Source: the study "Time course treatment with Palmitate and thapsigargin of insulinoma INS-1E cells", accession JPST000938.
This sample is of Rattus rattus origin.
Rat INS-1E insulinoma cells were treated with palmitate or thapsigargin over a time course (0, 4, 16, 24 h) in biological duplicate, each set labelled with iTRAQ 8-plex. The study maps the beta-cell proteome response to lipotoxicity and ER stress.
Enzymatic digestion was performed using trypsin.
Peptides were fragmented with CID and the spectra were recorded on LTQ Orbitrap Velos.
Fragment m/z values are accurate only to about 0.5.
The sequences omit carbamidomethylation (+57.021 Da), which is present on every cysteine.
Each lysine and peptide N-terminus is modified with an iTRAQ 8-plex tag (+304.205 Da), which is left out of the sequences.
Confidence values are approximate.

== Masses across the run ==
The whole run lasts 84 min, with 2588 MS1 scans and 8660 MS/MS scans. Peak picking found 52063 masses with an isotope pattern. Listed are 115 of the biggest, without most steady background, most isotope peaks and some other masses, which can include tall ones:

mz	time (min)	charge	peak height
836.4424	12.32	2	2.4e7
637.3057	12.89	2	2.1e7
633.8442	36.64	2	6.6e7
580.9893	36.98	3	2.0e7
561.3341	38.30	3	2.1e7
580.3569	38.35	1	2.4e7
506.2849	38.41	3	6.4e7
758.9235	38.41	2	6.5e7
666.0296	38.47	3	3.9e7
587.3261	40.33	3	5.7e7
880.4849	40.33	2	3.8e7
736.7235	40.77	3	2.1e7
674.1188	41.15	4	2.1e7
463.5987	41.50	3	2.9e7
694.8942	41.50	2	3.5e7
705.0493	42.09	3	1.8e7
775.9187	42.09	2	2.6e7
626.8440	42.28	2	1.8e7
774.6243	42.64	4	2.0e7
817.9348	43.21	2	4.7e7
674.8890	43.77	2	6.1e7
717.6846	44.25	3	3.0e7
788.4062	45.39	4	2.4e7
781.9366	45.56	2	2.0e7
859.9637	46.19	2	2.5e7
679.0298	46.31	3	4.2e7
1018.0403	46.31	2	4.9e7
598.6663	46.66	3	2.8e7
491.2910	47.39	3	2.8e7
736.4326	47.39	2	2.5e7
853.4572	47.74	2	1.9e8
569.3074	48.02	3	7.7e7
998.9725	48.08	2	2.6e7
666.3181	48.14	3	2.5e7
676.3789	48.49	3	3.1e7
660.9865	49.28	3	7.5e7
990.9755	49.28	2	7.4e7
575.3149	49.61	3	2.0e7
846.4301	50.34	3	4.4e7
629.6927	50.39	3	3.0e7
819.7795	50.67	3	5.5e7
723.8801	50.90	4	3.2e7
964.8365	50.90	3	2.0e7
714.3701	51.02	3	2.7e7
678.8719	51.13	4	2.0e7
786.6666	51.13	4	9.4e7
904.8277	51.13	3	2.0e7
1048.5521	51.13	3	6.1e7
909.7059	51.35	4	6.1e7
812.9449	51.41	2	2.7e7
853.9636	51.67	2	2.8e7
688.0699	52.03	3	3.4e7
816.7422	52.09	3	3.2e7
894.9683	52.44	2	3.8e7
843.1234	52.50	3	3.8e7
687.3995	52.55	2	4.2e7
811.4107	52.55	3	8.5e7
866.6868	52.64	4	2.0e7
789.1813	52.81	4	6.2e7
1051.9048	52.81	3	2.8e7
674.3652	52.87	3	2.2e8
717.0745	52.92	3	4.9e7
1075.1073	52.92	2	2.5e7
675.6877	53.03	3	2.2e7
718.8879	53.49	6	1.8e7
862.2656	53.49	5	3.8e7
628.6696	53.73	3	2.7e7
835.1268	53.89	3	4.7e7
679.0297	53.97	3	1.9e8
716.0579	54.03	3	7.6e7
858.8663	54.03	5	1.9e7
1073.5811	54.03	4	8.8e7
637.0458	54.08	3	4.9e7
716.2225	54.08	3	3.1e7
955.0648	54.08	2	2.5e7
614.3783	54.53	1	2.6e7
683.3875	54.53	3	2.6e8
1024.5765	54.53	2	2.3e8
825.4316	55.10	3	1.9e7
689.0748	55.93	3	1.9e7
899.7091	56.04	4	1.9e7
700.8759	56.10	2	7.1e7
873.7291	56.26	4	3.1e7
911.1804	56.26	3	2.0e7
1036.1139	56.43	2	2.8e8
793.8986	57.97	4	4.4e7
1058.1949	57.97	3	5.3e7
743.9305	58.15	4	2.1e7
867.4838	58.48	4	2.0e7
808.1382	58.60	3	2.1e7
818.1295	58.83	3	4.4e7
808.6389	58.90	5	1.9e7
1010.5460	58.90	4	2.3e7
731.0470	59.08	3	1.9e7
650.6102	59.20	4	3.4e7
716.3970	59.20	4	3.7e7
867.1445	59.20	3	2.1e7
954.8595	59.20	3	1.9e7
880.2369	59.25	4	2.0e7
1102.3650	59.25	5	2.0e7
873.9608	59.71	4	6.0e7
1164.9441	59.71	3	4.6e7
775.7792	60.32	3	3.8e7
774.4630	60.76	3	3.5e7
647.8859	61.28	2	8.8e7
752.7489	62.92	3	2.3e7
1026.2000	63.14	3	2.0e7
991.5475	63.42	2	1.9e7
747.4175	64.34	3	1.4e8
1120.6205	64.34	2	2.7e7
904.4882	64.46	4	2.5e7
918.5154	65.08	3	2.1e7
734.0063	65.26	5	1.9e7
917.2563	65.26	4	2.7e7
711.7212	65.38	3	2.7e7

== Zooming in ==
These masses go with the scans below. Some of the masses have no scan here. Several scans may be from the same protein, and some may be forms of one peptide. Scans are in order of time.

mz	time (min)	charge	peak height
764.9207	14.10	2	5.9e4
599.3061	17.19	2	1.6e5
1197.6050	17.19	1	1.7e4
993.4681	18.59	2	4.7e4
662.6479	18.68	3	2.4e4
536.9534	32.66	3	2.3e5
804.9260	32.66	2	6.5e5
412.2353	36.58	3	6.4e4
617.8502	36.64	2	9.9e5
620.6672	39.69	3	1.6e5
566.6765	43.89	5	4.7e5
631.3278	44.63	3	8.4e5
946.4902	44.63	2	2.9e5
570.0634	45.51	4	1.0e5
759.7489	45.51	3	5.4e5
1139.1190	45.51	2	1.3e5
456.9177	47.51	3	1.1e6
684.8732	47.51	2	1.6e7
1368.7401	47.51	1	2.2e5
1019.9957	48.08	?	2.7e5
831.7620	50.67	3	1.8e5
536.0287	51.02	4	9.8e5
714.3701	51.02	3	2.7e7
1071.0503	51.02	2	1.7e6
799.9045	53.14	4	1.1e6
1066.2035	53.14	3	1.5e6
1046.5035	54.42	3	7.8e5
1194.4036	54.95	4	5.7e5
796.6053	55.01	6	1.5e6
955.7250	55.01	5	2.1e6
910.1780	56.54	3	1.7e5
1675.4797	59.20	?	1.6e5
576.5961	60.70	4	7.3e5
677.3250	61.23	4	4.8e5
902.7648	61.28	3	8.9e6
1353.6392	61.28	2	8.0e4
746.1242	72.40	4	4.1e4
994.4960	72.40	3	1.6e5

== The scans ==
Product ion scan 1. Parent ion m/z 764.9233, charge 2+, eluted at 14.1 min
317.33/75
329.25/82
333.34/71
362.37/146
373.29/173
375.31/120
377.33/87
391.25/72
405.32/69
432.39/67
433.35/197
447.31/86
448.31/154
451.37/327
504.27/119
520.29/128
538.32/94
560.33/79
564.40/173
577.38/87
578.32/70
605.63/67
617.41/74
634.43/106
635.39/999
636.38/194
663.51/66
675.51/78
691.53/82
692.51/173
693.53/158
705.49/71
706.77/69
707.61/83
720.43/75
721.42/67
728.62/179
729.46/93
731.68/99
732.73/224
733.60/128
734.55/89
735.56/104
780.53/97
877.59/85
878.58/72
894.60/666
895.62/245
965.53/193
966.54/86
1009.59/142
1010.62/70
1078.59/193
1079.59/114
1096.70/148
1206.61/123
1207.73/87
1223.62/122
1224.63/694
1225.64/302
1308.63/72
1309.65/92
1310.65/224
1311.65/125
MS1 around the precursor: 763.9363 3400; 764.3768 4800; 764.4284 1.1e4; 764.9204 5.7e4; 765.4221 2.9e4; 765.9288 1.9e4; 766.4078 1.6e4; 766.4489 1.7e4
Annotation: 362.37 is b1, 405.32 is a2, 433.35 is b2, 451.37 is y1, 520.29 is b3, 564.40 is y2, 617.41 is b4-H2O, 635.39 is b4, 636.38 is b4 iso1, 675.51 is y3-H2O, 693.53 is y3, 780.53 is y4, 877.59 is y5-NH3, 894.60 is y5, 895.62 is y5 iso1, 965.53 is b7, 966.54 is b7 iso1, 1009.59 is y6, 1010.62 is y6 iso1, 1078.59 is b8, 1096.70 is y7
Leading candidate: GASN(+0.98)NSEIK (leaning, 80%); alternatively GASNN(+0.98)SEIK (doubtful, 20%)
The peaks do not settle the modification site.
From: Ubiquitin-protein ligase E3A (Ube3a, A0ABK0L068, Rattus norvegicus)

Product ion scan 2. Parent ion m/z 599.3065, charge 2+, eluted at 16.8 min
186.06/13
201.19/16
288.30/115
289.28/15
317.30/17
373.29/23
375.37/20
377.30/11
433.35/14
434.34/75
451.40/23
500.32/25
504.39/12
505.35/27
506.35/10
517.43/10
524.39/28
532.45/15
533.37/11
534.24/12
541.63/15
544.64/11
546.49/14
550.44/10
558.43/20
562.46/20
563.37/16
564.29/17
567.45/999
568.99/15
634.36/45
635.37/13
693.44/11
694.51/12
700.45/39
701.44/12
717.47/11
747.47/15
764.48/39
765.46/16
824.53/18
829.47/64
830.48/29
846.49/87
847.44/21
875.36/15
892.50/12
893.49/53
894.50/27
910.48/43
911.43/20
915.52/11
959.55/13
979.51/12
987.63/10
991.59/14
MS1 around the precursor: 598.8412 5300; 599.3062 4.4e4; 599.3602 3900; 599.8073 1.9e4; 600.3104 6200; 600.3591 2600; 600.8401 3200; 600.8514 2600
Annotation: 288.30 is y2, 434.34 is b1, 505.35 is b2, 506.35 is b2 iso1, 634.36 is b3, 635.37 is b3 iso1, 764.48 is y6, 765.46 is y6 iso1, 893.49 is b5-NH3, 894.50 is b5-NH3 iso1, 910.48 is b5, 911.43 is b5 iso1
Leading candidate: EAEM(+15.99)ELR (fairly confident, 85%); alternatively EMEESIR (doubtful, 5%)
The evidence is split between these peptides.
From: Zinc finger protein 516 (Zfp516, A0ABK0LHI7, Rattus norvegicus)

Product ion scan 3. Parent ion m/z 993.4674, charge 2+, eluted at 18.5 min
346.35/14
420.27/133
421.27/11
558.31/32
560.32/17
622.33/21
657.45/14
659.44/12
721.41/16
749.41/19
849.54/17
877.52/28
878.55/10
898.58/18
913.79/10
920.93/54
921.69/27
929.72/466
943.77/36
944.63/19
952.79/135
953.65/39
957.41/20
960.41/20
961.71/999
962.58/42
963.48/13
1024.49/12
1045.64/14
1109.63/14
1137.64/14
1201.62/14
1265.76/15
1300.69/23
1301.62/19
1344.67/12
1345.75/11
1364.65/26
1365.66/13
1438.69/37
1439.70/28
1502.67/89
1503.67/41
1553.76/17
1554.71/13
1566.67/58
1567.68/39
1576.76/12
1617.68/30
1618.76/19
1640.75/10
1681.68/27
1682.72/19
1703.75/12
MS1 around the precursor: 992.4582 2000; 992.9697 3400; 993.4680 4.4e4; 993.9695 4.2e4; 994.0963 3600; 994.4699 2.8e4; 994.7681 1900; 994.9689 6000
Annotation: 420.27 is b1, 421.27 is b1 iso1, 622.33 is y5, 877.52 is b6, 878.55 is b6 iso1, 1364.65 is b10, 1365.66 is b10 iso1, 1566.67 is y14, 1567.68 is y14 iso1
Leading candidate: DGTGNQM(+15.99)LQVM(+15.99)ENGR (fairly confident, 90%)
From: a variant or close relative of Vacuolar protein sorting 13 homolog A (Vps13a, A0A8I5ZVN0, Rattus norvegicus)

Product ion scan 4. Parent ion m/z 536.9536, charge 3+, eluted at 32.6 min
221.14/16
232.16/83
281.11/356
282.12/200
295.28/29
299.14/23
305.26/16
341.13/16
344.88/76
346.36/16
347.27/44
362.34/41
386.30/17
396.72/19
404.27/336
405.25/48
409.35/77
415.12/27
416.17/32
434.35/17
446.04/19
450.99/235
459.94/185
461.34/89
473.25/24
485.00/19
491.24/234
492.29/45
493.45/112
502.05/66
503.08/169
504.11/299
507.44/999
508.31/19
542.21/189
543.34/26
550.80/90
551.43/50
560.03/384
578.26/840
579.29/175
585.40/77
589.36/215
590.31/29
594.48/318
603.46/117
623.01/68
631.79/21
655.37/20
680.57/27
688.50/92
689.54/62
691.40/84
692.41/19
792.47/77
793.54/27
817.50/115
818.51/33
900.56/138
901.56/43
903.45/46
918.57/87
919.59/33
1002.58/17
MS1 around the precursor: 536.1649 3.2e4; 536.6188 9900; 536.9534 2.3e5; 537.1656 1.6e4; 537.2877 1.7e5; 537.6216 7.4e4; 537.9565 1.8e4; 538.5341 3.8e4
Annotation: 232.16 is y2, 281.11 is y6-H2O²⁺ or y6-NH3²⁺, 347.27 is y3, 362.34 is b1, 404.27 is y4, 405.25 is y4 iso1, 450.99 is b6-H2O²⁺, 459.94 is b6²⁺, 461.34 is b2, 473.25 is y5-H2O, 491.24 is y5, 492.29 is y5 iso1, 507.44 is b7-H2O²⁺, 550.80 is b8-H2O²⁺, 560.03 is b8²⁺, 578.26 is y6, 579.29 is y6 iso1, 589.36 is b3, 590.31 is b3 iso1, 594.48 is b9-H2O²⁺, 603.46 is b9²⁺, 623.01 is b10-H2O²⁺, 631.79 is b10²⁺, 680.57 is b11-H2O²⁺, 688.50 is b4, 691.40 is y7, 692.41 is y7 iso1, 792.47 is y8, 793.54 is y8 iso1, 817.50 is b5, 818.51 is b5 iso1, 900.56 is b6-H2O, 903.45 is y9-H2O, 918.57 is b6, 919.59 is b6 iso1
Leading candidate: GVQVETISSGDGR (confident, 99%)
From: Peptidyl-prolyl cis-trans isomerase FKBP1A (Fkbp1a, Q62658, Rattus norvegicus)

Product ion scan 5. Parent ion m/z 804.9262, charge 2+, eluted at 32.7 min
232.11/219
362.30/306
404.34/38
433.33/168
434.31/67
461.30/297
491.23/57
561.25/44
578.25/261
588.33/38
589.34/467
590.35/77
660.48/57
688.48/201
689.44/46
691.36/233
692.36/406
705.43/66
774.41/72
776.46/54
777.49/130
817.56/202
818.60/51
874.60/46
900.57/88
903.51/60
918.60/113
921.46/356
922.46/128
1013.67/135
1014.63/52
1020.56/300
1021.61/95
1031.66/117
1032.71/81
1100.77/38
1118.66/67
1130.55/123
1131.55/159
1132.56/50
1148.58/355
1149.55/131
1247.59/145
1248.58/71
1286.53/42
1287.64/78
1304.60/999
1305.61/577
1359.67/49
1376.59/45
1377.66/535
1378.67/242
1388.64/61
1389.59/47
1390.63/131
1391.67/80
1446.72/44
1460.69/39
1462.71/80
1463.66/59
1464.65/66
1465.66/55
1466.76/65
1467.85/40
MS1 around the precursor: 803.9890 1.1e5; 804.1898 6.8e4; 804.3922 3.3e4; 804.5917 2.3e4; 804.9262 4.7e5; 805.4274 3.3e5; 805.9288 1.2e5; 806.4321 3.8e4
The same neutral mass as scan 4, at another charge and at about the same time. The peaks in common include that scan's b4, b5, b6, y2, y4, y5, y6 and y7.
Annotation: 232.11 is y2, 362.30 is b1, 404.34 is y4, 433.33 is a2, 461.30 is b2, 491.23 is y5, 578.25 is y6, 589.34 is b3, 590.35 is b3 iso1, 660.48 is a4, 688.48 is b4, 689.44 is b4 iso1, 691.36 is y7, 774.41 is y8-H2O, 817.56 is b5, 818.60 is b5 iso1, 900.57 is b6-H2O, 903.51 is y9-H2O, 918.60 is b6, 921.46 is y9, 922.46 is y9 iso1, 1013.67 is b7-H2O, 1020.56 is y10, 1021.61 is y10 iso1, 1031.66 is b7, 1032.71 is b7 iso1, 1100.77 is b8-H2O, 1118.66 is b8, 1130.55 is y11-H2O, 1131.55 is y11-NH3, 1132.56 is y11-NH3 iso1, 1148.58 is y11, 1149.55 is y11 iso1, 1247.59 is y12, 1248.58 is y12 iso1, 1359.67 is b11-H2O, 1377.66 is b11, 1378.67 is b11 iso1
Leading candidate: GVQVETISSGDGR (confident, 99%)
From: Peptidyl-prolyl cis-trans isomerase FKBP1A (Fkbp1a, Q62658, Rattus norvegicus)

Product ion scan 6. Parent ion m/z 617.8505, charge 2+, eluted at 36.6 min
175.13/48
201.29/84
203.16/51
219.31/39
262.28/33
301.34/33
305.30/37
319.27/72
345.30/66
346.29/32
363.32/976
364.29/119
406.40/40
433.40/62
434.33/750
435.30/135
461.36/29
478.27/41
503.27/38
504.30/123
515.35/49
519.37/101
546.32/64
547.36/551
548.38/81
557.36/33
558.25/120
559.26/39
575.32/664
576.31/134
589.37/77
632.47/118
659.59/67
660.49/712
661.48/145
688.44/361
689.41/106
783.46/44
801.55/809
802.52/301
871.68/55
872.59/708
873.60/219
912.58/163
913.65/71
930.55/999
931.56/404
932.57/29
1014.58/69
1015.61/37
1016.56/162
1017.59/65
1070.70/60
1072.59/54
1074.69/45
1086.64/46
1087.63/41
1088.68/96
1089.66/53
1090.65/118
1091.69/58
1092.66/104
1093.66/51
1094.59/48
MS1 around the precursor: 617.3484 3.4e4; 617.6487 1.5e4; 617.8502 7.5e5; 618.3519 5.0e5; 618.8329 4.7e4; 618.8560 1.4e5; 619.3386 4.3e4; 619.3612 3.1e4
Annotation: 175.13 is y1, 262.28 is y2, 345.30 is y3-H2O, 363.32 is y3, 364.29 is y3 iso1, 406.40 is a1, 434.33 is b1, 435.30 is b1 iso1, 461.36 is y4-NH3, 478.27 is y4, 519.37 is a2, 547.36 is b2, 548.38 is b2 iso1, 557.36 is y5-H2O, 558.25 is y5-NH3, 559.26 is y5-NH3 iso1, 575.32 is y5, 576.31 is y5 iso1, 632.47 is a3, 660.49 is b3, 661.48 is b3 iso1, 688.44 is y6, 689.41 is y6 iso1, 783.46 is y7-H2O, 801.55 is y7, 802.52 is y7 iso1, 872.59 is b5, 873.60 is b5 iso1
Leading candidate: ELLPDTSR (confident, 99%)
From: Nuclear cap-binding protein subunit 3 (Ncbp3, D3ZXL5, Rattus norvegicus)

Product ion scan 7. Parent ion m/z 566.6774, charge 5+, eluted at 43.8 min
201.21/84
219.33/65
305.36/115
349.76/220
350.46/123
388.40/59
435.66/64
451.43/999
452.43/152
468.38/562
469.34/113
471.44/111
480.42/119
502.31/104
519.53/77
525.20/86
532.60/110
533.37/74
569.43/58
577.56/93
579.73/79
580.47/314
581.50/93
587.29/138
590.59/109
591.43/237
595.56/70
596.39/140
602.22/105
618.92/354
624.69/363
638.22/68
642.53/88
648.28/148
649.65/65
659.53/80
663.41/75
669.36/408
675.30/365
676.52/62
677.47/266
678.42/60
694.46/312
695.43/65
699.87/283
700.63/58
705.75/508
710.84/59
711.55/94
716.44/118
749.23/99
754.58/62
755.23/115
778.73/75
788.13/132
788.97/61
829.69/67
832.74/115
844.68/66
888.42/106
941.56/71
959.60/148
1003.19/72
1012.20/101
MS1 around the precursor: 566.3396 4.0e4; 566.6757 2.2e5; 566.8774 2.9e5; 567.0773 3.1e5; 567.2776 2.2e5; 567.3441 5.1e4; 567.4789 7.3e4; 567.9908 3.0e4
Annotation: 451.43 is y1, 452.43 is y1 iso1, 468.38 is b1, 469.34 is b1 iso1, 480.42 is b6²⁺, 569.43 is b2, 577.56 is y6²⁺, 580.47 is y2, 581.50 is y2 iso1, 624.69 is y12³⁺, 648.28 is y13³⁺, 677.47 is y3-NH3, 678.42 is y3-NH3 iso1, 694.46 is y3, 695.43 is y3 iso1, 705.75 is y15³⁺, 716.44 is b3, 788.13 is y17³⁺, 888.42 is b5, 941.56 is b6-H2O, 959.60 is b6, 1003.19 is b14-H2O²⁺, 1012.20 is b14²⁺
Leading candidate: YTM(+15.99)GDAPDFDRSQW(+31.99)LNEK (leaning, 75%)
From: Glutathione S-transferase Mu 7 (Gstm7, P08009, Rattus norvegicus), if the peptide is right

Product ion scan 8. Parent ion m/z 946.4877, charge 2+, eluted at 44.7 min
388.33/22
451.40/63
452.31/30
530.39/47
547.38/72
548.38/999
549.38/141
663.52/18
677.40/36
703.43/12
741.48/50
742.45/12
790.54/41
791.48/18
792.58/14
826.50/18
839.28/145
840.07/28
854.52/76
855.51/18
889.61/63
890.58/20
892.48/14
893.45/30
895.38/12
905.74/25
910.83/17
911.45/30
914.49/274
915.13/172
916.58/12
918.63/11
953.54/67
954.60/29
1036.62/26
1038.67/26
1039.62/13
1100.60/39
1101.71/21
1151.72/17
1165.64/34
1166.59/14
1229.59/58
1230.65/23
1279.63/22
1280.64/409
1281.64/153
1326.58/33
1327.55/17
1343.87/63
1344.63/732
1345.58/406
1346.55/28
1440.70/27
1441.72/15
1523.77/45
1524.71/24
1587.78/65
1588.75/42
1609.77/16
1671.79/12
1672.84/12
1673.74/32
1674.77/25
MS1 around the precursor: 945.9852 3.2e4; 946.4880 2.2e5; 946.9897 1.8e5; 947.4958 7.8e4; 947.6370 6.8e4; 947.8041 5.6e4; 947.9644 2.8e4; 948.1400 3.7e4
Annotation: 451.40 is y1, 452.31 is b1, 530.39 is y2-H2O, 548.38 is y2, 549.38 is y2 iso1, 663.52 is y3, 741.48 is b3, 742.45 is b3 iso1, 854.52 is b4, 855.51 is b4 iso1, 953.54 is b5, 954.60 is b5 iso1, 1038.67 is y6, 1039.62 is y6 iso1, 1100.60 is b6, 1101.71 is b6 iso1, 1229.59 is b7, 1230.65 is b7 iso1, 1280.64 is y8, 1281.64 is y8 iso1, 1326.58 is b8-H2O, 1327.55 is b8-H2O iso1, 1344.63 is b8, 1345.58 is b8 iso1, 1440.70 is y9
Leading candidate: M(+15.99)CEIVFEDPK (confident, 99%)
From: Bifunctional glutamate/proline--tRNA ligase (Eprs1, A0A8I6GJ92, Rattus norvegicus)

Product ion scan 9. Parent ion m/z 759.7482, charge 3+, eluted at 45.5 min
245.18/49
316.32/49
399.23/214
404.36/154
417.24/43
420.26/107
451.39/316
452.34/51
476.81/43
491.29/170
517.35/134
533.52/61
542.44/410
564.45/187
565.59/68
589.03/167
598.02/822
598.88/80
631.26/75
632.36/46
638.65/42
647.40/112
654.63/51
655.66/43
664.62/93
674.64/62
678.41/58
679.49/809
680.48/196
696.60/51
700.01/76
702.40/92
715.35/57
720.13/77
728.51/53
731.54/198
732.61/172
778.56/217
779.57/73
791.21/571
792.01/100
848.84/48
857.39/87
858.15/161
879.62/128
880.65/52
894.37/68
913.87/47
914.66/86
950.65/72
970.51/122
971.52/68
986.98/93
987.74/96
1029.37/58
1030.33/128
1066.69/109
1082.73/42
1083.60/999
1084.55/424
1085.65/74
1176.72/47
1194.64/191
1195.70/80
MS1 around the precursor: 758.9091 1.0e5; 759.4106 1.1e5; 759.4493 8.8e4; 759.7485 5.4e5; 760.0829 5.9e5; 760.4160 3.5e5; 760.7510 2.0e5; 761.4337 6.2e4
Annotation: 420.26 is b1, 451.39 is y1, 452.34 is y1 iso1, 491.29 is b2, 542.44 is b8²⁺, 564.45 is y2, 565.59 is y2 iso1, 589.03 is y8-H2O²⁺, 598.02 is y8²⁺, 654.63 is y9²⁺, 664.62 is b10²⁺, 679.49 is y3, 680.48 is y3 iso1, 700.01 is b11²⁺, 702.40 is b4, 778.56 is y4, 791.21 is b13-H2O²⁺, 857.39 is b14²⁺, 879.62 is y5, 880.65 is y5 iso1, 950.65 is y6, 970.51 is b7, 971.52 is b7 iso1, 1083.60 is b8, 1084.55 is b8 iso1, 1176.72 is y8-H2O, 1194.64 is y8, 1195.70 is y8 iso1
Leading candidate: DAPNGPNLPM(+15.99)ATVDIK (confident, 99%)
From: Actin nucleation-promoting factor WASL (Wasl, O08816, Rattus norvegicus)

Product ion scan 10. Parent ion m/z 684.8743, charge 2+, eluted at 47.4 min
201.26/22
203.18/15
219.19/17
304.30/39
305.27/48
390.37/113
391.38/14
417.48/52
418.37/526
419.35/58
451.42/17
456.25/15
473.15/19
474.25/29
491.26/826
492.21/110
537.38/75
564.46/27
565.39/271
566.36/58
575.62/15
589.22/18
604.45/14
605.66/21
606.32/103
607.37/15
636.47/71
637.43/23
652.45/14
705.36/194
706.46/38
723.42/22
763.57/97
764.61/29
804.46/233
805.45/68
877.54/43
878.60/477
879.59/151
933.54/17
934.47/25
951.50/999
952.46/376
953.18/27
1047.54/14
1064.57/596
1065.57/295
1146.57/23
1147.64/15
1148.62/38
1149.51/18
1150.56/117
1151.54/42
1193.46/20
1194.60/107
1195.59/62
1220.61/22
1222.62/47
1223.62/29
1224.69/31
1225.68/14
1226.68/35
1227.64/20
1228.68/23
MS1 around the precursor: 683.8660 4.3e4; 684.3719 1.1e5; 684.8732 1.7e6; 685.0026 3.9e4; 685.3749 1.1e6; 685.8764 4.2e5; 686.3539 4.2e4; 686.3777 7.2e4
Annotation: 390.37 is a1, 418.37 is b1, 419.35 is b1 iso1, 474.25 is y4-H2O, 537.38 is a2, 565.39 is b2, 566.36 is b2 iso1, 763.57 is b4-NH3, 764.61 is b4-NH3 iso1, 804.46 is y7, 805.45 is y7 iso1, 877.54 is b5, 934.47 is y8-NH3, 951.50 is y8, 952.46 is y8 iso1, 1194.60 is b8, 1195.59 is b8 iso1
Leading candidate: IFTNPTTDR (confident, 98%)
From: Vacuolar protein sorting 13 homolog A (Vps13a, A0A8I5ZVN0, Rattus norvegicus)

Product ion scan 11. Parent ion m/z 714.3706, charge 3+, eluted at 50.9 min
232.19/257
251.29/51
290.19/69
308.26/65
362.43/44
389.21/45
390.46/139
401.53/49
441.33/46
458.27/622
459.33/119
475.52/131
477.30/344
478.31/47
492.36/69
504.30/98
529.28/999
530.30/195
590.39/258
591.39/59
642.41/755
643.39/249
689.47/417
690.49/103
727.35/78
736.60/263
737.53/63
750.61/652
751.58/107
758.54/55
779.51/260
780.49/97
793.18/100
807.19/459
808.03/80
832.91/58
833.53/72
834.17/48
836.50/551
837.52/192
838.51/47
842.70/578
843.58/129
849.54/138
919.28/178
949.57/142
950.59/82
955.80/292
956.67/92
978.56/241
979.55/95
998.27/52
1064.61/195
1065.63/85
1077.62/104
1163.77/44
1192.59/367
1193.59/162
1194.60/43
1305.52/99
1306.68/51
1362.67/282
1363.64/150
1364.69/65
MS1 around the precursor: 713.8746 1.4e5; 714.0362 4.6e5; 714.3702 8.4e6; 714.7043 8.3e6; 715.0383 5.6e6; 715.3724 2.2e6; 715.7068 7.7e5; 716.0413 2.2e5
Annotation: 232.19 is y2, 362.43 is b1, 390.46 is y7²⁺, 441.33 is y4-NH3, 458.27 is y4, 475.52 is y9²⁺, 477.30 is b2, 478.31 is b2 iso1, 529.28 is y5, 530.30 is y5 iso1, 590.39 is b3, 591.39 is b3 iso1, 642.41 is y6, 643.39 is y6 iso1, 689.47 is b4, 690.49 is b4 iso1, 727.35 is y13²⁺, 750.61 is b11²⁺, 779.51 is y7, 780.49 is y7 iso1, 807.19 is b12²⁺, 832.91 is y15²⁺, 836.50 is y8, 837.52 is y8 iso1, 842.70 is b13²⁺, 849.54 is b5, 949.57 is y9, 950.59 is y9 iso1, 955.80 is b15²⁺, 978.56 is b6, 979.55 is b6 iso1, 1064.61 is y10, 1065.63 is y10 iso1, 1077.62 is b7, 1163.77 is y11, 1192.59 is b8, 1193.59 is b8 iso1, 1362.67 is b10, 1363.64 is b10 iso1
Leading candidate: GDLVCEVDLGHLAPEGR (confident, 99%)
From: 15-oxoprostaglandin 13-reductase (Ptgr3, D4A264, Rattus norvegicus)

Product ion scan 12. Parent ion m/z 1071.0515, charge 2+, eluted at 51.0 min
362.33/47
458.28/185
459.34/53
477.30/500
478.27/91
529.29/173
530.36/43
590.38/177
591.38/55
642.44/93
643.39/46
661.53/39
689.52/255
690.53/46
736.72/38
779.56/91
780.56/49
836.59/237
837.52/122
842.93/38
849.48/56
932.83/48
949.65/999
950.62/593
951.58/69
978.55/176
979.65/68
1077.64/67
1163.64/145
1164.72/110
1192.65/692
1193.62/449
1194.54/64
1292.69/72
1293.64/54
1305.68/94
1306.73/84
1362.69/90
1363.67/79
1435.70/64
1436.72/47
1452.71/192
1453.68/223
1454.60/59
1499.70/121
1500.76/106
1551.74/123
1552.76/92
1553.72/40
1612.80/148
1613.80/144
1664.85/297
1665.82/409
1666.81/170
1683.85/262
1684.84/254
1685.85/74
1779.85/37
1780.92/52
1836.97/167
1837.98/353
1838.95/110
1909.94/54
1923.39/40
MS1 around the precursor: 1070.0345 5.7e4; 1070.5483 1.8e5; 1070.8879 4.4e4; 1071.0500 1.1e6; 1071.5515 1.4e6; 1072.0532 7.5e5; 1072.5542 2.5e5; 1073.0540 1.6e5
Same neutral mass as scan 11, at another charge and at about the same time. Recurring here: that scan's b10, y4, y5, y6, y7, y8, y9 and y11.
Annotation: 362.33 is b1, 458.28 is y4, 477.30 is b2, 478.27 is b2 iso1, 529.29 is y5, 530.36 is y5 iso1, 590.38 is b3, 591.38 is b3 iso1, 642.44 is y6, 643.39 is y6 iso1, 661.53 is a4, 689.52 is b4, 690.53 is b4 iso1, 779.56 is y7, 780.56 is y7 iso1, 836.59 is y8, 837.52 is y8 iso1, 849.48 is b5, 949.65 is y9, 950.62 is y9 iso1, 978.55 is b6, 979.65 is b6 iso1, 1077.64 is b7, 1163.64 is y11, 1164.72 is y11 iso1, 1192.65 is b8, 1193.62 is b8 iso1, 1292.69 is y12, 1293.64 is y12 iso1, 1305.68 is b9, 1306.73 is b9 iso1, 1362.69 is b10, 1363.67 is b10 iso1, 1435.70 is y13-NH3, 1436.72 is y13-NH3 iso1, 1452.71 is y13, 1499.70 is b11, 1500.76 is b11 iso1, 1551.74 is y14, 1552.76 is y14 iso1, 1612.80 is b12, 1613.80 is b12 iso1, 1664.85 is y15, 1665.82 is b13-H2O, 1666.81 is b13-H2O iso1, 1683.85 is b13, 1684.84 is b13 iso1, 1779.85 is y16, 1780.92 is b14, 1909.94 is b15
Leading candidate: GDLVCEVDLGHLAPEGR (confident, 99%)
From: 15-oxoprostaglandin 13-reductase (Ptgr3, D4A264, Rattus norvegicus)

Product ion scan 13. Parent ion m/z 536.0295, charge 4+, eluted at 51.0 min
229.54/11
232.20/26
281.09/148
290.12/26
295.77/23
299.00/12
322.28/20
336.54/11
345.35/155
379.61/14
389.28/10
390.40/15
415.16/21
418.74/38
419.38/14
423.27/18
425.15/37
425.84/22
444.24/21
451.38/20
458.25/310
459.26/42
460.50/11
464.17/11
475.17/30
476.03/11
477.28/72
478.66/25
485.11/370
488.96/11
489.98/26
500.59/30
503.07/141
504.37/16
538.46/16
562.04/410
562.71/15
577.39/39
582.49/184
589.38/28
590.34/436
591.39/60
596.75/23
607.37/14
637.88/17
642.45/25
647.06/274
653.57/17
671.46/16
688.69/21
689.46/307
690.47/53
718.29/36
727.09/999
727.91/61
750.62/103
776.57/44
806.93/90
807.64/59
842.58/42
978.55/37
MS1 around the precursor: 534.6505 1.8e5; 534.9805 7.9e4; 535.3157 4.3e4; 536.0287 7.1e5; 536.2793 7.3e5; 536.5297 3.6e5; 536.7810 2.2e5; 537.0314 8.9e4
Same neutral mass as scan 12, in a different charge state and at about the same time. Shared peaks include scan 12's b2, b3, b4, b6, y4 and y6.
Annotation: 232.20 is y2, 345.35 is b4²⁺, 418.74 is y8²⁺, 458.25 is y4, 477.28 is b2, 485.11 is y13³⁺, 582.49 is y11²⁺, 590.34 is b3, 591.39 is b3 iso1, 596.75 is b8²⁺, 642.45 is y6, 647.06 is y12²⁺, 689.46 is b4, 690.47 is b4 iso1, 727.09 is y13²⁺, 750.62 is b11²⁺, 776.57 is y14²⁺, 806.93 is b12²⁺, 842.58 is b13²⁺, 978.55 is b6
Leading candidate: GDLVCEVDLGHLAPEGR (confident, 99%)
From: 15-oxoprostaglandin 13-reductase (Ptgr3, D4A264, Rattus norvegicus)

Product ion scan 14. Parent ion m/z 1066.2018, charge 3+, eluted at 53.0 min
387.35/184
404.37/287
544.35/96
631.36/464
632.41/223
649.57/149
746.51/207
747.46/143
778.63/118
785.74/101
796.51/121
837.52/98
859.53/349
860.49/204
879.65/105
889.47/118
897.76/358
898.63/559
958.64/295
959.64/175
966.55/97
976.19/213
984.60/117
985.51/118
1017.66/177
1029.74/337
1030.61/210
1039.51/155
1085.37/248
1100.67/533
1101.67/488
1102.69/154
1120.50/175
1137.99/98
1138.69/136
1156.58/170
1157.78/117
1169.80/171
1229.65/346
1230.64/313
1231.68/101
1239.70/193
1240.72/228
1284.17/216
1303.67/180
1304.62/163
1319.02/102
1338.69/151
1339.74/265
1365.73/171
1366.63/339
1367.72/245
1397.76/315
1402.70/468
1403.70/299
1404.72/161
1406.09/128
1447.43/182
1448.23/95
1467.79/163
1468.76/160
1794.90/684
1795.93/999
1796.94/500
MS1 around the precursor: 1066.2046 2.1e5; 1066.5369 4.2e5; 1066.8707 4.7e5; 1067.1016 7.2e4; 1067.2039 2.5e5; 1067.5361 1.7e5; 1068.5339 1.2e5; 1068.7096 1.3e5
Annotation: 387.35 is y3, 404.37 is b1, 544.35 is b3-H2O, 631.36 is y5, 632.41 is y5 iso1, 649.57 is b4, 746.51 is y6, 778.63 is b5-H2O, 796.51 is b5, 859.53 is y7, 860.49 is y7 iso1, 897.76 is y16²⁺ or b6, 958.64 is y8, 959.64 is y8 iso1, 966.55 is b7-H2O, 984.60 is b7 or b16²⁺, 1029.74 is y9, 1030.61 is y9 iso1, 1100.67 is y10, 1120.50 is b19²⁺, 1138.69 is b9-H2O, 1156.58 is b9, 1157.78 is b9 iso1, 1169.80 is b20²⁺, 1229.65 is y11, 1230.64 is y11 iso1, 1303.67 is b10, 1304.62 is b10 iso1, 1366.63 is y12, 1367.72 is y12 iso1, 1402.70 is b11, 1403.70 is b11 iso1, 1406.09 is b24²⁺, 1467.79 is y13, 1468.76 is y13 iso1, 1794.90 is y16
Leading candidate: VSASFTSTAM(+15.99)VPETTHEAAVIDEDVLR (confident, 99%)
From: RING-type E3 ubiquitin-protein ligase PPIL2 (Ppil2, A6JSN3, Rattus norvegicus)

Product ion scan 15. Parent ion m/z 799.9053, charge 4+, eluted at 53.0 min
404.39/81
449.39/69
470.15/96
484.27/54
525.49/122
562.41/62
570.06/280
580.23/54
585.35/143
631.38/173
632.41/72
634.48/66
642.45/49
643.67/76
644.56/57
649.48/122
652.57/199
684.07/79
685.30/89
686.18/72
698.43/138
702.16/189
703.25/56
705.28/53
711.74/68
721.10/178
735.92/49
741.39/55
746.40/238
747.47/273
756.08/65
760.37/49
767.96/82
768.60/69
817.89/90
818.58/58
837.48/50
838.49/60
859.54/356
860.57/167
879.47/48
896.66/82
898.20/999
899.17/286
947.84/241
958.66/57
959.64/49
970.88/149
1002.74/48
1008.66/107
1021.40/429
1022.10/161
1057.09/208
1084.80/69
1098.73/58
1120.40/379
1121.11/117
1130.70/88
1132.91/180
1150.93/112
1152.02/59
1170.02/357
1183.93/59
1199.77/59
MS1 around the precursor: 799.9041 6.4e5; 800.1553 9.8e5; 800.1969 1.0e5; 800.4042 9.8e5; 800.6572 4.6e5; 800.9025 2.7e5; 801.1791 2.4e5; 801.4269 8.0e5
Same neutral mass as scan 14, at another charge and at about the same time. The peaks in common include scan 14's b1, b4, b19²⁺, b20²⁺, y5, y6, y7 and y8.
Annotation: 404.39 is b1, 562.41 is b3, 631.38 is y5, 632.41 is y5 iso1, 649.48 is b4, 652.57 is b10²⁺, 684.07 is y12²⁺, 702.16 is b11²⁺, 746.40 is y6, 859.54 is y7, 860.57 is y7 iso1, 898.20 is y16²⁺, 947.84 is y17²⁺, 958.66 is y8, 1021.40 is y18²⁺, 1084.80 is b18²⁺, 1120.40 is b19²⁺, 1150.93 is y21²⁺, 1170.02 is b20²⁺
Leading candidate: VSASFTSTAM(+15.99)VPETTHEAAVIDEDVLR (confident, 99%)
From: RING-type E3 ubiquitin-protein ligase PPIL2 (Ppil2, A6JSN3, Rattus norvegicus)

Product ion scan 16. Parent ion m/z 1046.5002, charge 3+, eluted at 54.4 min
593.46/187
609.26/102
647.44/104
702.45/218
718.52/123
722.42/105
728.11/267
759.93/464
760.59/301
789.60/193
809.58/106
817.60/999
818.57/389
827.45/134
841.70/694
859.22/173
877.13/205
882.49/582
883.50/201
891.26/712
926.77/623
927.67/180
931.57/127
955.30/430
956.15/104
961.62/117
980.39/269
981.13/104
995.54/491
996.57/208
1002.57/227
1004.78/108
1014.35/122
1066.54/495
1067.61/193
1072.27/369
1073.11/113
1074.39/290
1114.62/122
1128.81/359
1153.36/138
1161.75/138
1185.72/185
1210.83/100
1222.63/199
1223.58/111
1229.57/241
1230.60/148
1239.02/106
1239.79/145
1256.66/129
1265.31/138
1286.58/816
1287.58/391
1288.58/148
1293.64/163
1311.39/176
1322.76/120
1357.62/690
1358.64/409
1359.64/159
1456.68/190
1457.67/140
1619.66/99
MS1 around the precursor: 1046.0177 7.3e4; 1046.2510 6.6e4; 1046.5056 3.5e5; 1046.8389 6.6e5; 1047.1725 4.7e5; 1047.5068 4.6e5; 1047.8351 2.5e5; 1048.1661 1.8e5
Annotation: 593.46 is b9²⁺, 609.26 is y5, 647.44 is b3, 702.45 is b11²⁺, 718.52 is b4, 722.42 is y6, 759.93 is b12²⁺, 817.60 is b5, 818.57 is b5 iso1, 841.70 is b13²⁺, 882.49 is y7, 883.50 is y7 iso1, 891.26 is b14²⁺, 926.77 is b15²⁺, 955.30 is b16²⁺, 995.54 is y8, 996.57 is y8 iso1, 1066.54 is y9, 1067.61 is y9 iso1, 1072.27 is b18²⁺, 1114.62 is b8, 1128.81 is b19²⁺, 1185.72 is b9, 1210.83 is y22²⁺, 1229.57 is y10, 1230.60 is y10 iso1, 1265.31 is b21²⁺, 1286.58 is y11, 1287.58 is y11 iso1, 1322.76 is b22²⁺, 1357.62 is y12, 1358.64 is y12 iso1, 1456.68 is y13, 1457.67 is y13 iso1, 1619.66 is y14
Leading candidate: RGEAVPEAAAM(+15.99)DYVAGYALCLDM(+15.99)TAR (confident, 99%)
From: Oxaloacetate tautomerase FAHD1, mitochondrial (Fahd1, Q6AYQ8, Rattus norvegicus)

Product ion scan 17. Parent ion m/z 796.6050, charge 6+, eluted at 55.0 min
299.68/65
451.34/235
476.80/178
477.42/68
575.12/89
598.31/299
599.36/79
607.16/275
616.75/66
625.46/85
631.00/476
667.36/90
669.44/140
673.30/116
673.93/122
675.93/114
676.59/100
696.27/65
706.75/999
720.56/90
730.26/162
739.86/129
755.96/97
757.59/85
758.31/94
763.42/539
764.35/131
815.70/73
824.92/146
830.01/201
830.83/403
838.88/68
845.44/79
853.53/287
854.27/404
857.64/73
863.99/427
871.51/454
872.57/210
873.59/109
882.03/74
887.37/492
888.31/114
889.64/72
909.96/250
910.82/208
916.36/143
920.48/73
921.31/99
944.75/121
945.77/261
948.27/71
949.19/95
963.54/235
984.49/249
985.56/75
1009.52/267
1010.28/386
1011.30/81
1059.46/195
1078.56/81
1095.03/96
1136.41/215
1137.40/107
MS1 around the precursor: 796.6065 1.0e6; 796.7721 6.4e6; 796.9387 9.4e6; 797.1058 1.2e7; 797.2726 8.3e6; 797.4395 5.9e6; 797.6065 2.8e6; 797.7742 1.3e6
Annotation: 299.68 is y2²⁺, 451.34 is y1, 476.80 is b3²⁺, 575.12 is b5²⁺, 598.31 is y2, 599.36 is y2 iso1, 625.46 is b6²⁺, 669.44 is y3, 675.93 is b7²⁺, 853.53 is b10²⁺ or y5-H2O, 871.51 is y5, 872.57 is y5 iso1, 909.96 is b11²⁺, 945.77 is b12²⁺, 984.49 is y6, 985.56 is y6 iso1, 1009.52 is b13²⁺
Leading candidate: QSKPVTTPEEIAQVATISANGDKDIGNIISDAM(+15.99)K (fairly confident, 90%)
From: 60 kDa heat shock protein, mitochondrial (Hspd1, P63039, Rattus norvegicus)

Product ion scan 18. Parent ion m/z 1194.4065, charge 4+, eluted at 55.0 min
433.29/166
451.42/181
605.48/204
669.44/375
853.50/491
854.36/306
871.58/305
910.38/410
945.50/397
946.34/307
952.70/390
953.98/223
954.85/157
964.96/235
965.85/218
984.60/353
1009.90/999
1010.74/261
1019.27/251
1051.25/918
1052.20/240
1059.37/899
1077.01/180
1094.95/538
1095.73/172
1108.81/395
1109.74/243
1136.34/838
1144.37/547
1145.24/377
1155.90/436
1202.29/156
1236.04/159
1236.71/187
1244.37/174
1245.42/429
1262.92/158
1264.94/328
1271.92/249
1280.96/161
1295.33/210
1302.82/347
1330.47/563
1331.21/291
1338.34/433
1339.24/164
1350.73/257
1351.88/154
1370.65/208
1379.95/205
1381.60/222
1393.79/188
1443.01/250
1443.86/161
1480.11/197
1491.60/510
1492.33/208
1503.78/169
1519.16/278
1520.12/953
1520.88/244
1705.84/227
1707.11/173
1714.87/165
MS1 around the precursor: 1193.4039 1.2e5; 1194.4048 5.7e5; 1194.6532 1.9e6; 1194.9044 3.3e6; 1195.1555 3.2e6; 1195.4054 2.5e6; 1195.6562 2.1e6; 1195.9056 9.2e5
The same neutral mass as scan 17, in a different charge state and at about the same time. Shared peaks include that scan's b11²⁺, b12²⁺, b13²⁺, y1, y3, y5 and y6.
Annotation: 433.29 is b1, 451.42 is y1, 669.44 is y3, 853.50 is b10²⁺ or y5-H2O, 871.58 is y5, 910.38 is b11²⁺, 945.50 is b12²⁺, 952.70 is b3, 984.60 is y6, 1009.90 is b13²⁺, 1051.25 is y14²⁺, 1059.37 is b14²⁺, 1094.95 is b15²⁺, 1245.42 is b18²⁺, 1271.92 is b19-H2O²⁺, 1280.96 is b19²⁺, 1331.21 is b30³⁺, 1350.73 is b7, 1351.88 is b7 iso1, 1381.60 is y10, 1705.84 is b10
Leading candidate: QSKPVTTPEEIAQVATISANGDKDIGNIISDAM(+15.99)K (confident, 99%)
From: 60 kDa heat shock protein, mitochondrial (Hspd1, P63039, Rattus norvegicus)

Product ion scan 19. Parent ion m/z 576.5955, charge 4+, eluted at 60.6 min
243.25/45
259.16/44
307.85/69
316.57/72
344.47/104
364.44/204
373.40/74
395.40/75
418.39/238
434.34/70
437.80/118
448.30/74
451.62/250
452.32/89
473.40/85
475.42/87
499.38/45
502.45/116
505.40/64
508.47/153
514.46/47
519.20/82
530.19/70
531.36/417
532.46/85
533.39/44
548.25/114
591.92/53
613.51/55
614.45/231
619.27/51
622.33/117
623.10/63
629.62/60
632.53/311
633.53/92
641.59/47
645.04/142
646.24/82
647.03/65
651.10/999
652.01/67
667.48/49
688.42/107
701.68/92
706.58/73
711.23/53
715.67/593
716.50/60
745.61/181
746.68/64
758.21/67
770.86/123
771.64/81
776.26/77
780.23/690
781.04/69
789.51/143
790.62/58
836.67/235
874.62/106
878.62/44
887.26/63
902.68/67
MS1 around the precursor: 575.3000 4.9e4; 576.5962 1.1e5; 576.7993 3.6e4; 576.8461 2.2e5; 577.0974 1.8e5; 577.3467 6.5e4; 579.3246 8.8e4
Annotation: 418.39 is b1, 434.34 is y1-NH3, 508.47 is y7²⁺, 531.36 is b2, 532.46 is b2 iso1, 614.45 is b3-H2O, 622.33 is y9²⁺, 632.53 is b3, 633.53 is b3 iso1, 645.04 is b9²⁺, 651.10 is y10²⁺, 688.42 is y4-H2O, 701.68 is b10²⁺, 715.67 is y11²⁺, 745.61 is b4, 746.68 is b4 iso1, 758.21 is b11²⁺, 780.23 is y12²⁺, 789.51 is y5, 836.67 is y13²⁺, 874.62 is b5, 887.26 is y14²⁺, 902.68 is y6
Leading candidate: IITLEEGDLILT(-18.01)GTPK (tentative, 50%); alternatively IITLEEGDLILTGT(-18.01)PK (tentative, 40%)
The peaks do not settle the modification site.
From: Oxaloacetate tautomerase FAHD1, mitochondrial (Fahd1, Q6AYQ8, Rattus norvegicus)

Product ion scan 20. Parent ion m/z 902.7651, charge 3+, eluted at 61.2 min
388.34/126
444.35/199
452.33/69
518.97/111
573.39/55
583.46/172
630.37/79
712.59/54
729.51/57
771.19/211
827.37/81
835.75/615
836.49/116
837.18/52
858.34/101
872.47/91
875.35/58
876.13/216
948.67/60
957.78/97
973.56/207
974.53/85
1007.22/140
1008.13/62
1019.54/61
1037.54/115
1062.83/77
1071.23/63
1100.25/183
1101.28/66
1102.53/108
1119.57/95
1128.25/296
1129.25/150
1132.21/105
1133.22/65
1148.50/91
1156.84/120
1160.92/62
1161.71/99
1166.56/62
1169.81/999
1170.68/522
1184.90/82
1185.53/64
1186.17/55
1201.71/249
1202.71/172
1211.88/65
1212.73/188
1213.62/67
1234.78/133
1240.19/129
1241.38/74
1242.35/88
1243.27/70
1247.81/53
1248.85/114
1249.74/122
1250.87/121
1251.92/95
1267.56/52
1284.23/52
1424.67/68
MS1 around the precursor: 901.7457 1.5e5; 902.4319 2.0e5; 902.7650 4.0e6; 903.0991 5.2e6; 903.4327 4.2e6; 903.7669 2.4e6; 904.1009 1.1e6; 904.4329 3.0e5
Annotation: 444.35 is y4, 452.33 is b1, 518.97 is y8²⁺, 573.39 is y5, 583.46 is y9²⁺, 729.51 is y6, 771.19 is y12²⁺ or b10²⁺, 835.75 is y13²⁺ or b11²⁺, 872.47 is y7-NH3, 957.78 is y15²⁺, 1007.22 is y16²⁺, 1037.54 is b6, 1071.23 is y17²⁺, 1128.25 is y18²⁺, 1132.21 is b15²⁺, 1148.50 is b7-H2O or y9-NH3, 1166.56 is b7, 1424.67 is y11-NH3
Leading candidate: M(+15.99)NQVEDEVFEEFCREIGVR (confident, 99%)
From: Structural maintenance of chromosomes protein 1A (Smc1a, Q9Z1M9, Rattus norvegicus)

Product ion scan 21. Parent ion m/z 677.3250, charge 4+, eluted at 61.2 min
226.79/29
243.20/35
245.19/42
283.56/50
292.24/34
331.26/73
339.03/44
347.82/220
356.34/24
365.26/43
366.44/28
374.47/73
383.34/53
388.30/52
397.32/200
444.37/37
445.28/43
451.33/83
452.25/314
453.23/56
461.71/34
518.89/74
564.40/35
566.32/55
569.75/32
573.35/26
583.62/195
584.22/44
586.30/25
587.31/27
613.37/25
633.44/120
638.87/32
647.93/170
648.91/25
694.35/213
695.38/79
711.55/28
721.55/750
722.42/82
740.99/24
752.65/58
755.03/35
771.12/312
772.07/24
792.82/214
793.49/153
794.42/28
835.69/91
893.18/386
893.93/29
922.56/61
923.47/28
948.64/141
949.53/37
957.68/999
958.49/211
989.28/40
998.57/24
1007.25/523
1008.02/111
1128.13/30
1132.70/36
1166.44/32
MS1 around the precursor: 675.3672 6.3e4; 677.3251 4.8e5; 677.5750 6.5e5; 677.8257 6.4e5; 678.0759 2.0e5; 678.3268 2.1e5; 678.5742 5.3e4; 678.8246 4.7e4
The same neutral mass as scan 20, in a different charge state and at about the same time. Shared peaks include that scan's b1, y4, y5, y8²⁺, y9²⁺, y15²⁺, y16²⁺ and y18²⁺.
Annotation: 331.26 is y3, 347.82 is b3²⁺, 365.26 is y6²⁺, 397.32 is b4²⁺, 444.37 is y4, 445.28 is y7²⁺, 452.25 is b1, 453.23 is b1 iso1, 518.89 is y8²⁺, 566.32 is b2, 573.35 is y5, 583.62 is y9²⁺, 633.44 is b8²⁺, 647.93 is y10²⁺, 694.35 is b3, 695.38 is b3 iso1, 711.55 is y6-H2O, 721.55 is y11²⁺, 771.12 is y12²⁺, 793.49 is b4, 794.42 is b4 iso1, 835.69 is y13²⁺, 893.18 is y14²⁺, 922.56 is b5, 923.47 is b5 iso1, 948.64 is y15-H2O²⁺, 957.68 is y15²⁺, 1007.25 is y16²⁺, 1128.13 is y18²⁺
Leading candidate: M(+15.99)NQVEDEVFEEFCREIGVR (confident, 99%)
From: Structural maintenance of chromosomes protein 1A (Smc1a, Q9Z1M9, Rattus norvegicus)

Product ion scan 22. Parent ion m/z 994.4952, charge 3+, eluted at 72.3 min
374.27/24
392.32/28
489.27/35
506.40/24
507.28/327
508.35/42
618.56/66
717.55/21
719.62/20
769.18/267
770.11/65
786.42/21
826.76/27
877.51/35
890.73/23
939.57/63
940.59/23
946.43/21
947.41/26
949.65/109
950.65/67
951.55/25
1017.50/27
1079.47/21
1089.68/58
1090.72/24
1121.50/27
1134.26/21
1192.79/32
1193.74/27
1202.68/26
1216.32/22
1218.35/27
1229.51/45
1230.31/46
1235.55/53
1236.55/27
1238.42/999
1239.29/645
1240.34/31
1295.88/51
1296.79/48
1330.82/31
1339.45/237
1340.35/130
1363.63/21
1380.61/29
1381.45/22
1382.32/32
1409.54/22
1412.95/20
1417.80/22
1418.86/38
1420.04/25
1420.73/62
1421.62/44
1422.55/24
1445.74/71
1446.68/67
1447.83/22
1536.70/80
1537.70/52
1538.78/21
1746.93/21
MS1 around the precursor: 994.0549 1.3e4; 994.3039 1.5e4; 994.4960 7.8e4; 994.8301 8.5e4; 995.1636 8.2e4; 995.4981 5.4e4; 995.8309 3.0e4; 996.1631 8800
Annotation: 392.32 is b1, 489.27 is b2-H2O, 507.28 is b2, 508.35 is b2 iso1, 717.55 is b4, 719.62 is y12²⁺, 769.18 is y13²⁺, 877.51 is b5, 946.43 is y7-NH3, 1017.50 is y8-NH3, 1089.68 is b7, 1090.72 is b7 iso1, 1202.68 is b8, 1235.55 is y9-NH3, 1236.55 is y9-NH3 iso1, 1238.42 is y21²⁺, 1295.88 is y22²⁺, 1339.45 is b21²⁺, 1380.61 is y11, 1381.45 is y11 iso1, 1445.74 is b10, 1446.68 is b10 iso1, 1536.70 is y13, 1537.70 is y13 iso1
Leading candidate: SDPLCVLLQDVGGAW(+31.99)AELCRTER (fairly confident, 85%)
From: Copine-1 (Cpne1, D4A1R8, Rattus norvegicus)

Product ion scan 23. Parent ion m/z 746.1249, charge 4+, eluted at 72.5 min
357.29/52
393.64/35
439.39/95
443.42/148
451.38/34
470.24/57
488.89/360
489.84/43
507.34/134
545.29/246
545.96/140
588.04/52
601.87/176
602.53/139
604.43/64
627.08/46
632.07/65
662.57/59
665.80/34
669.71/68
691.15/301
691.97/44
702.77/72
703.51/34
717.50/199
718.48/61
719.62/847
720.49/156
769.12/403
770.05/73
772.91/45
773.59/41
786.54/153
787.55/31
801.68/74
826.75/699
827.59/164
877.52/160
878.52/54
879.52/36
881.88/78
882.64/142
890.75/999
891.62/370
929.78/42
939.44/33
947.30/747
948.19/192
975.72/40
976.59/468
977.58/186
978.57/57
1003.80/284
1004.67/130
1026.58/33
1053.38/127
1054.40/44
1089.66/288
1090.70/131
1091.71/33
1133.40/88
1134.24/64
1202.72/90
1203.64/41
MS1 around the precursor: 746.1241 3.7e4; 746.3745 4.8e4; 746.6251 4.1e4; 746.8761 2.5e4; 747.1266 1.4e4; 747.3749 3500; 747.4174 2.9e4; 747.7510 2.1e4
Same neutral mass as scan 22, in a different charge state and at about the same time. The peaks in common include scan 22's b2, b4, b5, b7, b8, y12²⁺ and y13²⁺.
Annotation: 439.39 is b5²⁺, 488.89 is b6²⁺, 507.34 is b2, 601.87 is b8²⁺, 604.43 is b3, 662.57 is y10²⁺, 691.15 is y11²⁺, 717.50 is b4, 718.48 is b4 iso1, 719.62 is y12²⁺, 769.12 is y13²⁺, 801.68 is b12²⁺, 826.75 is y14²⁺, 877.52 is b5, 878.52 is b5 iso1, 890.75 is y15²⁺, 947.30 is y16²⁺, 976.59 is b6, 977.58 is b6 iso1, 1003.80 is y17²⁺, 1053.38 is y18²⁺, 1089.66 is b7, 1090.70 is b7 iso1, 1133.40 is y19²⁺, 1202.72 is b8, 1203.64 is b8 iso1
Leading candidate: SDPLCVLLQDVGGAW(+31.99)AELCRTER (leaning, 70%)
From: Copine-1 (Cpne1, D4A1R8, Rattus norvegicus), if the peptide is right

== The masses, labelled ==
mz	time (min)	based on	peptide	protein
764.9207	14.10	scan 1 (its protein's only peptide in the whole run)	GASN(+0.98)NSEIK (site uncertain)	Ube3a (rests on one peptide)
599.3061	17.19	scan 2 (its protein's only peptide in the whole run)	EAEM(+15.99)ELR	Zfp516 (rests on one peptide)
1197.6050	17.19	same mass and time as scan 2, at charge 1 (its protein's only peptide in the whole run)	EAEM(+15.99)ELR	Zfp516 (rests on one peptide)
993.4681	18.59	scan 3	DGTGNQM(+15.99)LQVM(+15.99)ENGR	a variant or close relative of Vps13a
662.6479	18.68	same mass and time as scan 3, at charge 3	DGTGNQM(+15.99)LQVM(+15.99)ENGR	a variant or close relative of Vps13a
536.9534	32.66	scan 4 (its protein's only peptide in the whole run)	GVQVETISSGDGR	Fkbp1a (rests on one peptide)
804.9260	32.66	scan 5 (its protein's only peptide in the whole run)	GVQVETISSGDGR	Fkbp1a (rests on one peptide)
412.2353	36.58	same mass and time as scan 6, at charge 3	ELLPDTSR	Ncbp3
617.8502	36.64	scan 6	ELLPDTSR	Ncbp3
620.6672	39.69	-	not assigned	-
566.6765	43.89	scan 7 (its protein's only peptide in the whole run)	YTM(+15.99)GDAPDFDRSQW(+31.99)LNEK (uncertain)	Gstm7, if the peptide is right (rests on one peptide)
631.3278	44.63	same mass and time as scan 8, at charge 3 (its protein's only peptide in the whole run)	M(+15.99)CEIVFEDPK	Eprs1 (rests on one peptide)
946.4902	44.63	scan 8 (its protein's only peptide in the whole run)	M(+15.99)CEIVFEDPK	Eprs1 (rests on one peptide)
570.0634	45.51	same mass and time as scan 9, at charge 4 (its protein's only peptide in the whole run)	DAPNGPNLPM(+15.99)ATVDIK	Wasl (rests on one peptide)
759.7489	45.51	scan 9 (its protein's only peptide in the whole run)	DAPNGPNLPM(+15.99)ATVDIK	Wasl (rests on one peptide)
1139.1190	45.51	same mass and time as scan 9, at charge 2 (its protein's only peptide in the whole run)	DAPNGPNLPM(+15.99)ATVDIK	Wasl (rests on one peptide)
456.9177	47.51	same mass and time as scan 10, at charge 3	IFTNPTTDR	Vps13a
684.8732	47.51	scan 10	IFTNPTTDR	Vps13a
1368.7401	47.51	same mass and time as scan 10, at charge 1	IFTNPTTDR	Vps13a
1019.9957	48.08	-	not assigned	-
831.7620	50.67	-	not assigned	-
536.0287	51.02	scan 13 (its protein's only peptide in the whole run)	GDLVCEVDLGHLAPEGR	Ptgr3 (rests on one peptide)
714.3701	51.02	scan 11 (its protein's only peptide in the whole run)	GDLVCEVDLGHLAPEGR	Ptgr3 (rests on one peptide)
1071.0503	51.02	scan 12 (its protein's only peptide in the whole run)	GDLVCEVDLGHLAPEGR	Ptgr3 (rests on one peptide)
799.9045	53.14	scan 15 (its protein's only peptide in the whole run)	VSASFTSTAM(+15.99)VPETTHEAAVIDEDVLR	Ppil2 (rests on one peptide)
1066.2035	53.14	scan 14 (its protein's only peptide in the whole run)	VSASFTSTAM(+15.99)VPETTHEAAVIDEDVLR	Ppil2 (rests on one peptide)
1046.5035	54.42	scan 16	RGEAVPEAAAM(+15.99)DYVAGYALCLDM(+15.99)TAR	Fahd1
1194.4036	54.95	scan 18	QSKPVTTPEEIAQVATISANGDKDIGNIISDAM(+15.99)K	Hspd1
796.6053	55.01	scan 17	QSKPVTTPEEIAQVATISANGDKDIGNIISDAM(+15.99)K	Hspd1
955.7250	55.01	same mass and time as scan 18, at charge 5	QSKPVTTPEEIAQVATISANGDKDIGNIISDAM(+15.99)K	Hspd1
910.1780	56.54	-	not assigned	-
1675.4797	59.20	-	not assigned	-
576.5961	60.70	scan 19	IITLEEGDLILT(-18.01)GTPK (site uncertain)	Fahd1
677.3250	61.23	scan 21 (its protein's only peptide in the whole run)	M(+15.99)NQVEDEVFEEFCREIGVR	Smc1a (rests on one peptide)
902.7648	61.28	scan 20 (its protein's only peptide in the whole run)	M(+15.99)NQVEDEVFEEFCREIGVR	Smc1a (rests on one peptide)
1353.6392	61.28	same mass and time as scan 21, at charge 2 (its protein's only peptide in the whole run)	M(+15.99)NQVEDEVFEEFCREIGVR	Smc1a (rests on one peptide)
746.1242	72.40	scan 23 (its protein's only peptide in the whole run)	SDPLCVLLQDVGGAW(+31.99)AELCRTER (uncertain)	Cpne1, if the peptide is right (rests on one peptide)
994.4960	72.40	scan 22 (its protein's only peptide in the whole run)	SDPLCVLLQDVGGAW(+31.99)AELCRTER	Cpne1 (rests on one peptide)

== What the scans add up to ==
- Scans 3 and 10: 2 peptides of Vacuolar protein sorting 13 homolog A (Vps13a, A0A8I5ZVN0, Rattus norvegicus) or of its close relatives.
- Scans 16 and 19: 2 peptides of Oxaloacetate tautomerase FAHD1, mitochondrial (Fahd1, Q6AYQ8, Rattus norvegicus). These scans cover residues 78-103 and 176-191 of its 221 residues.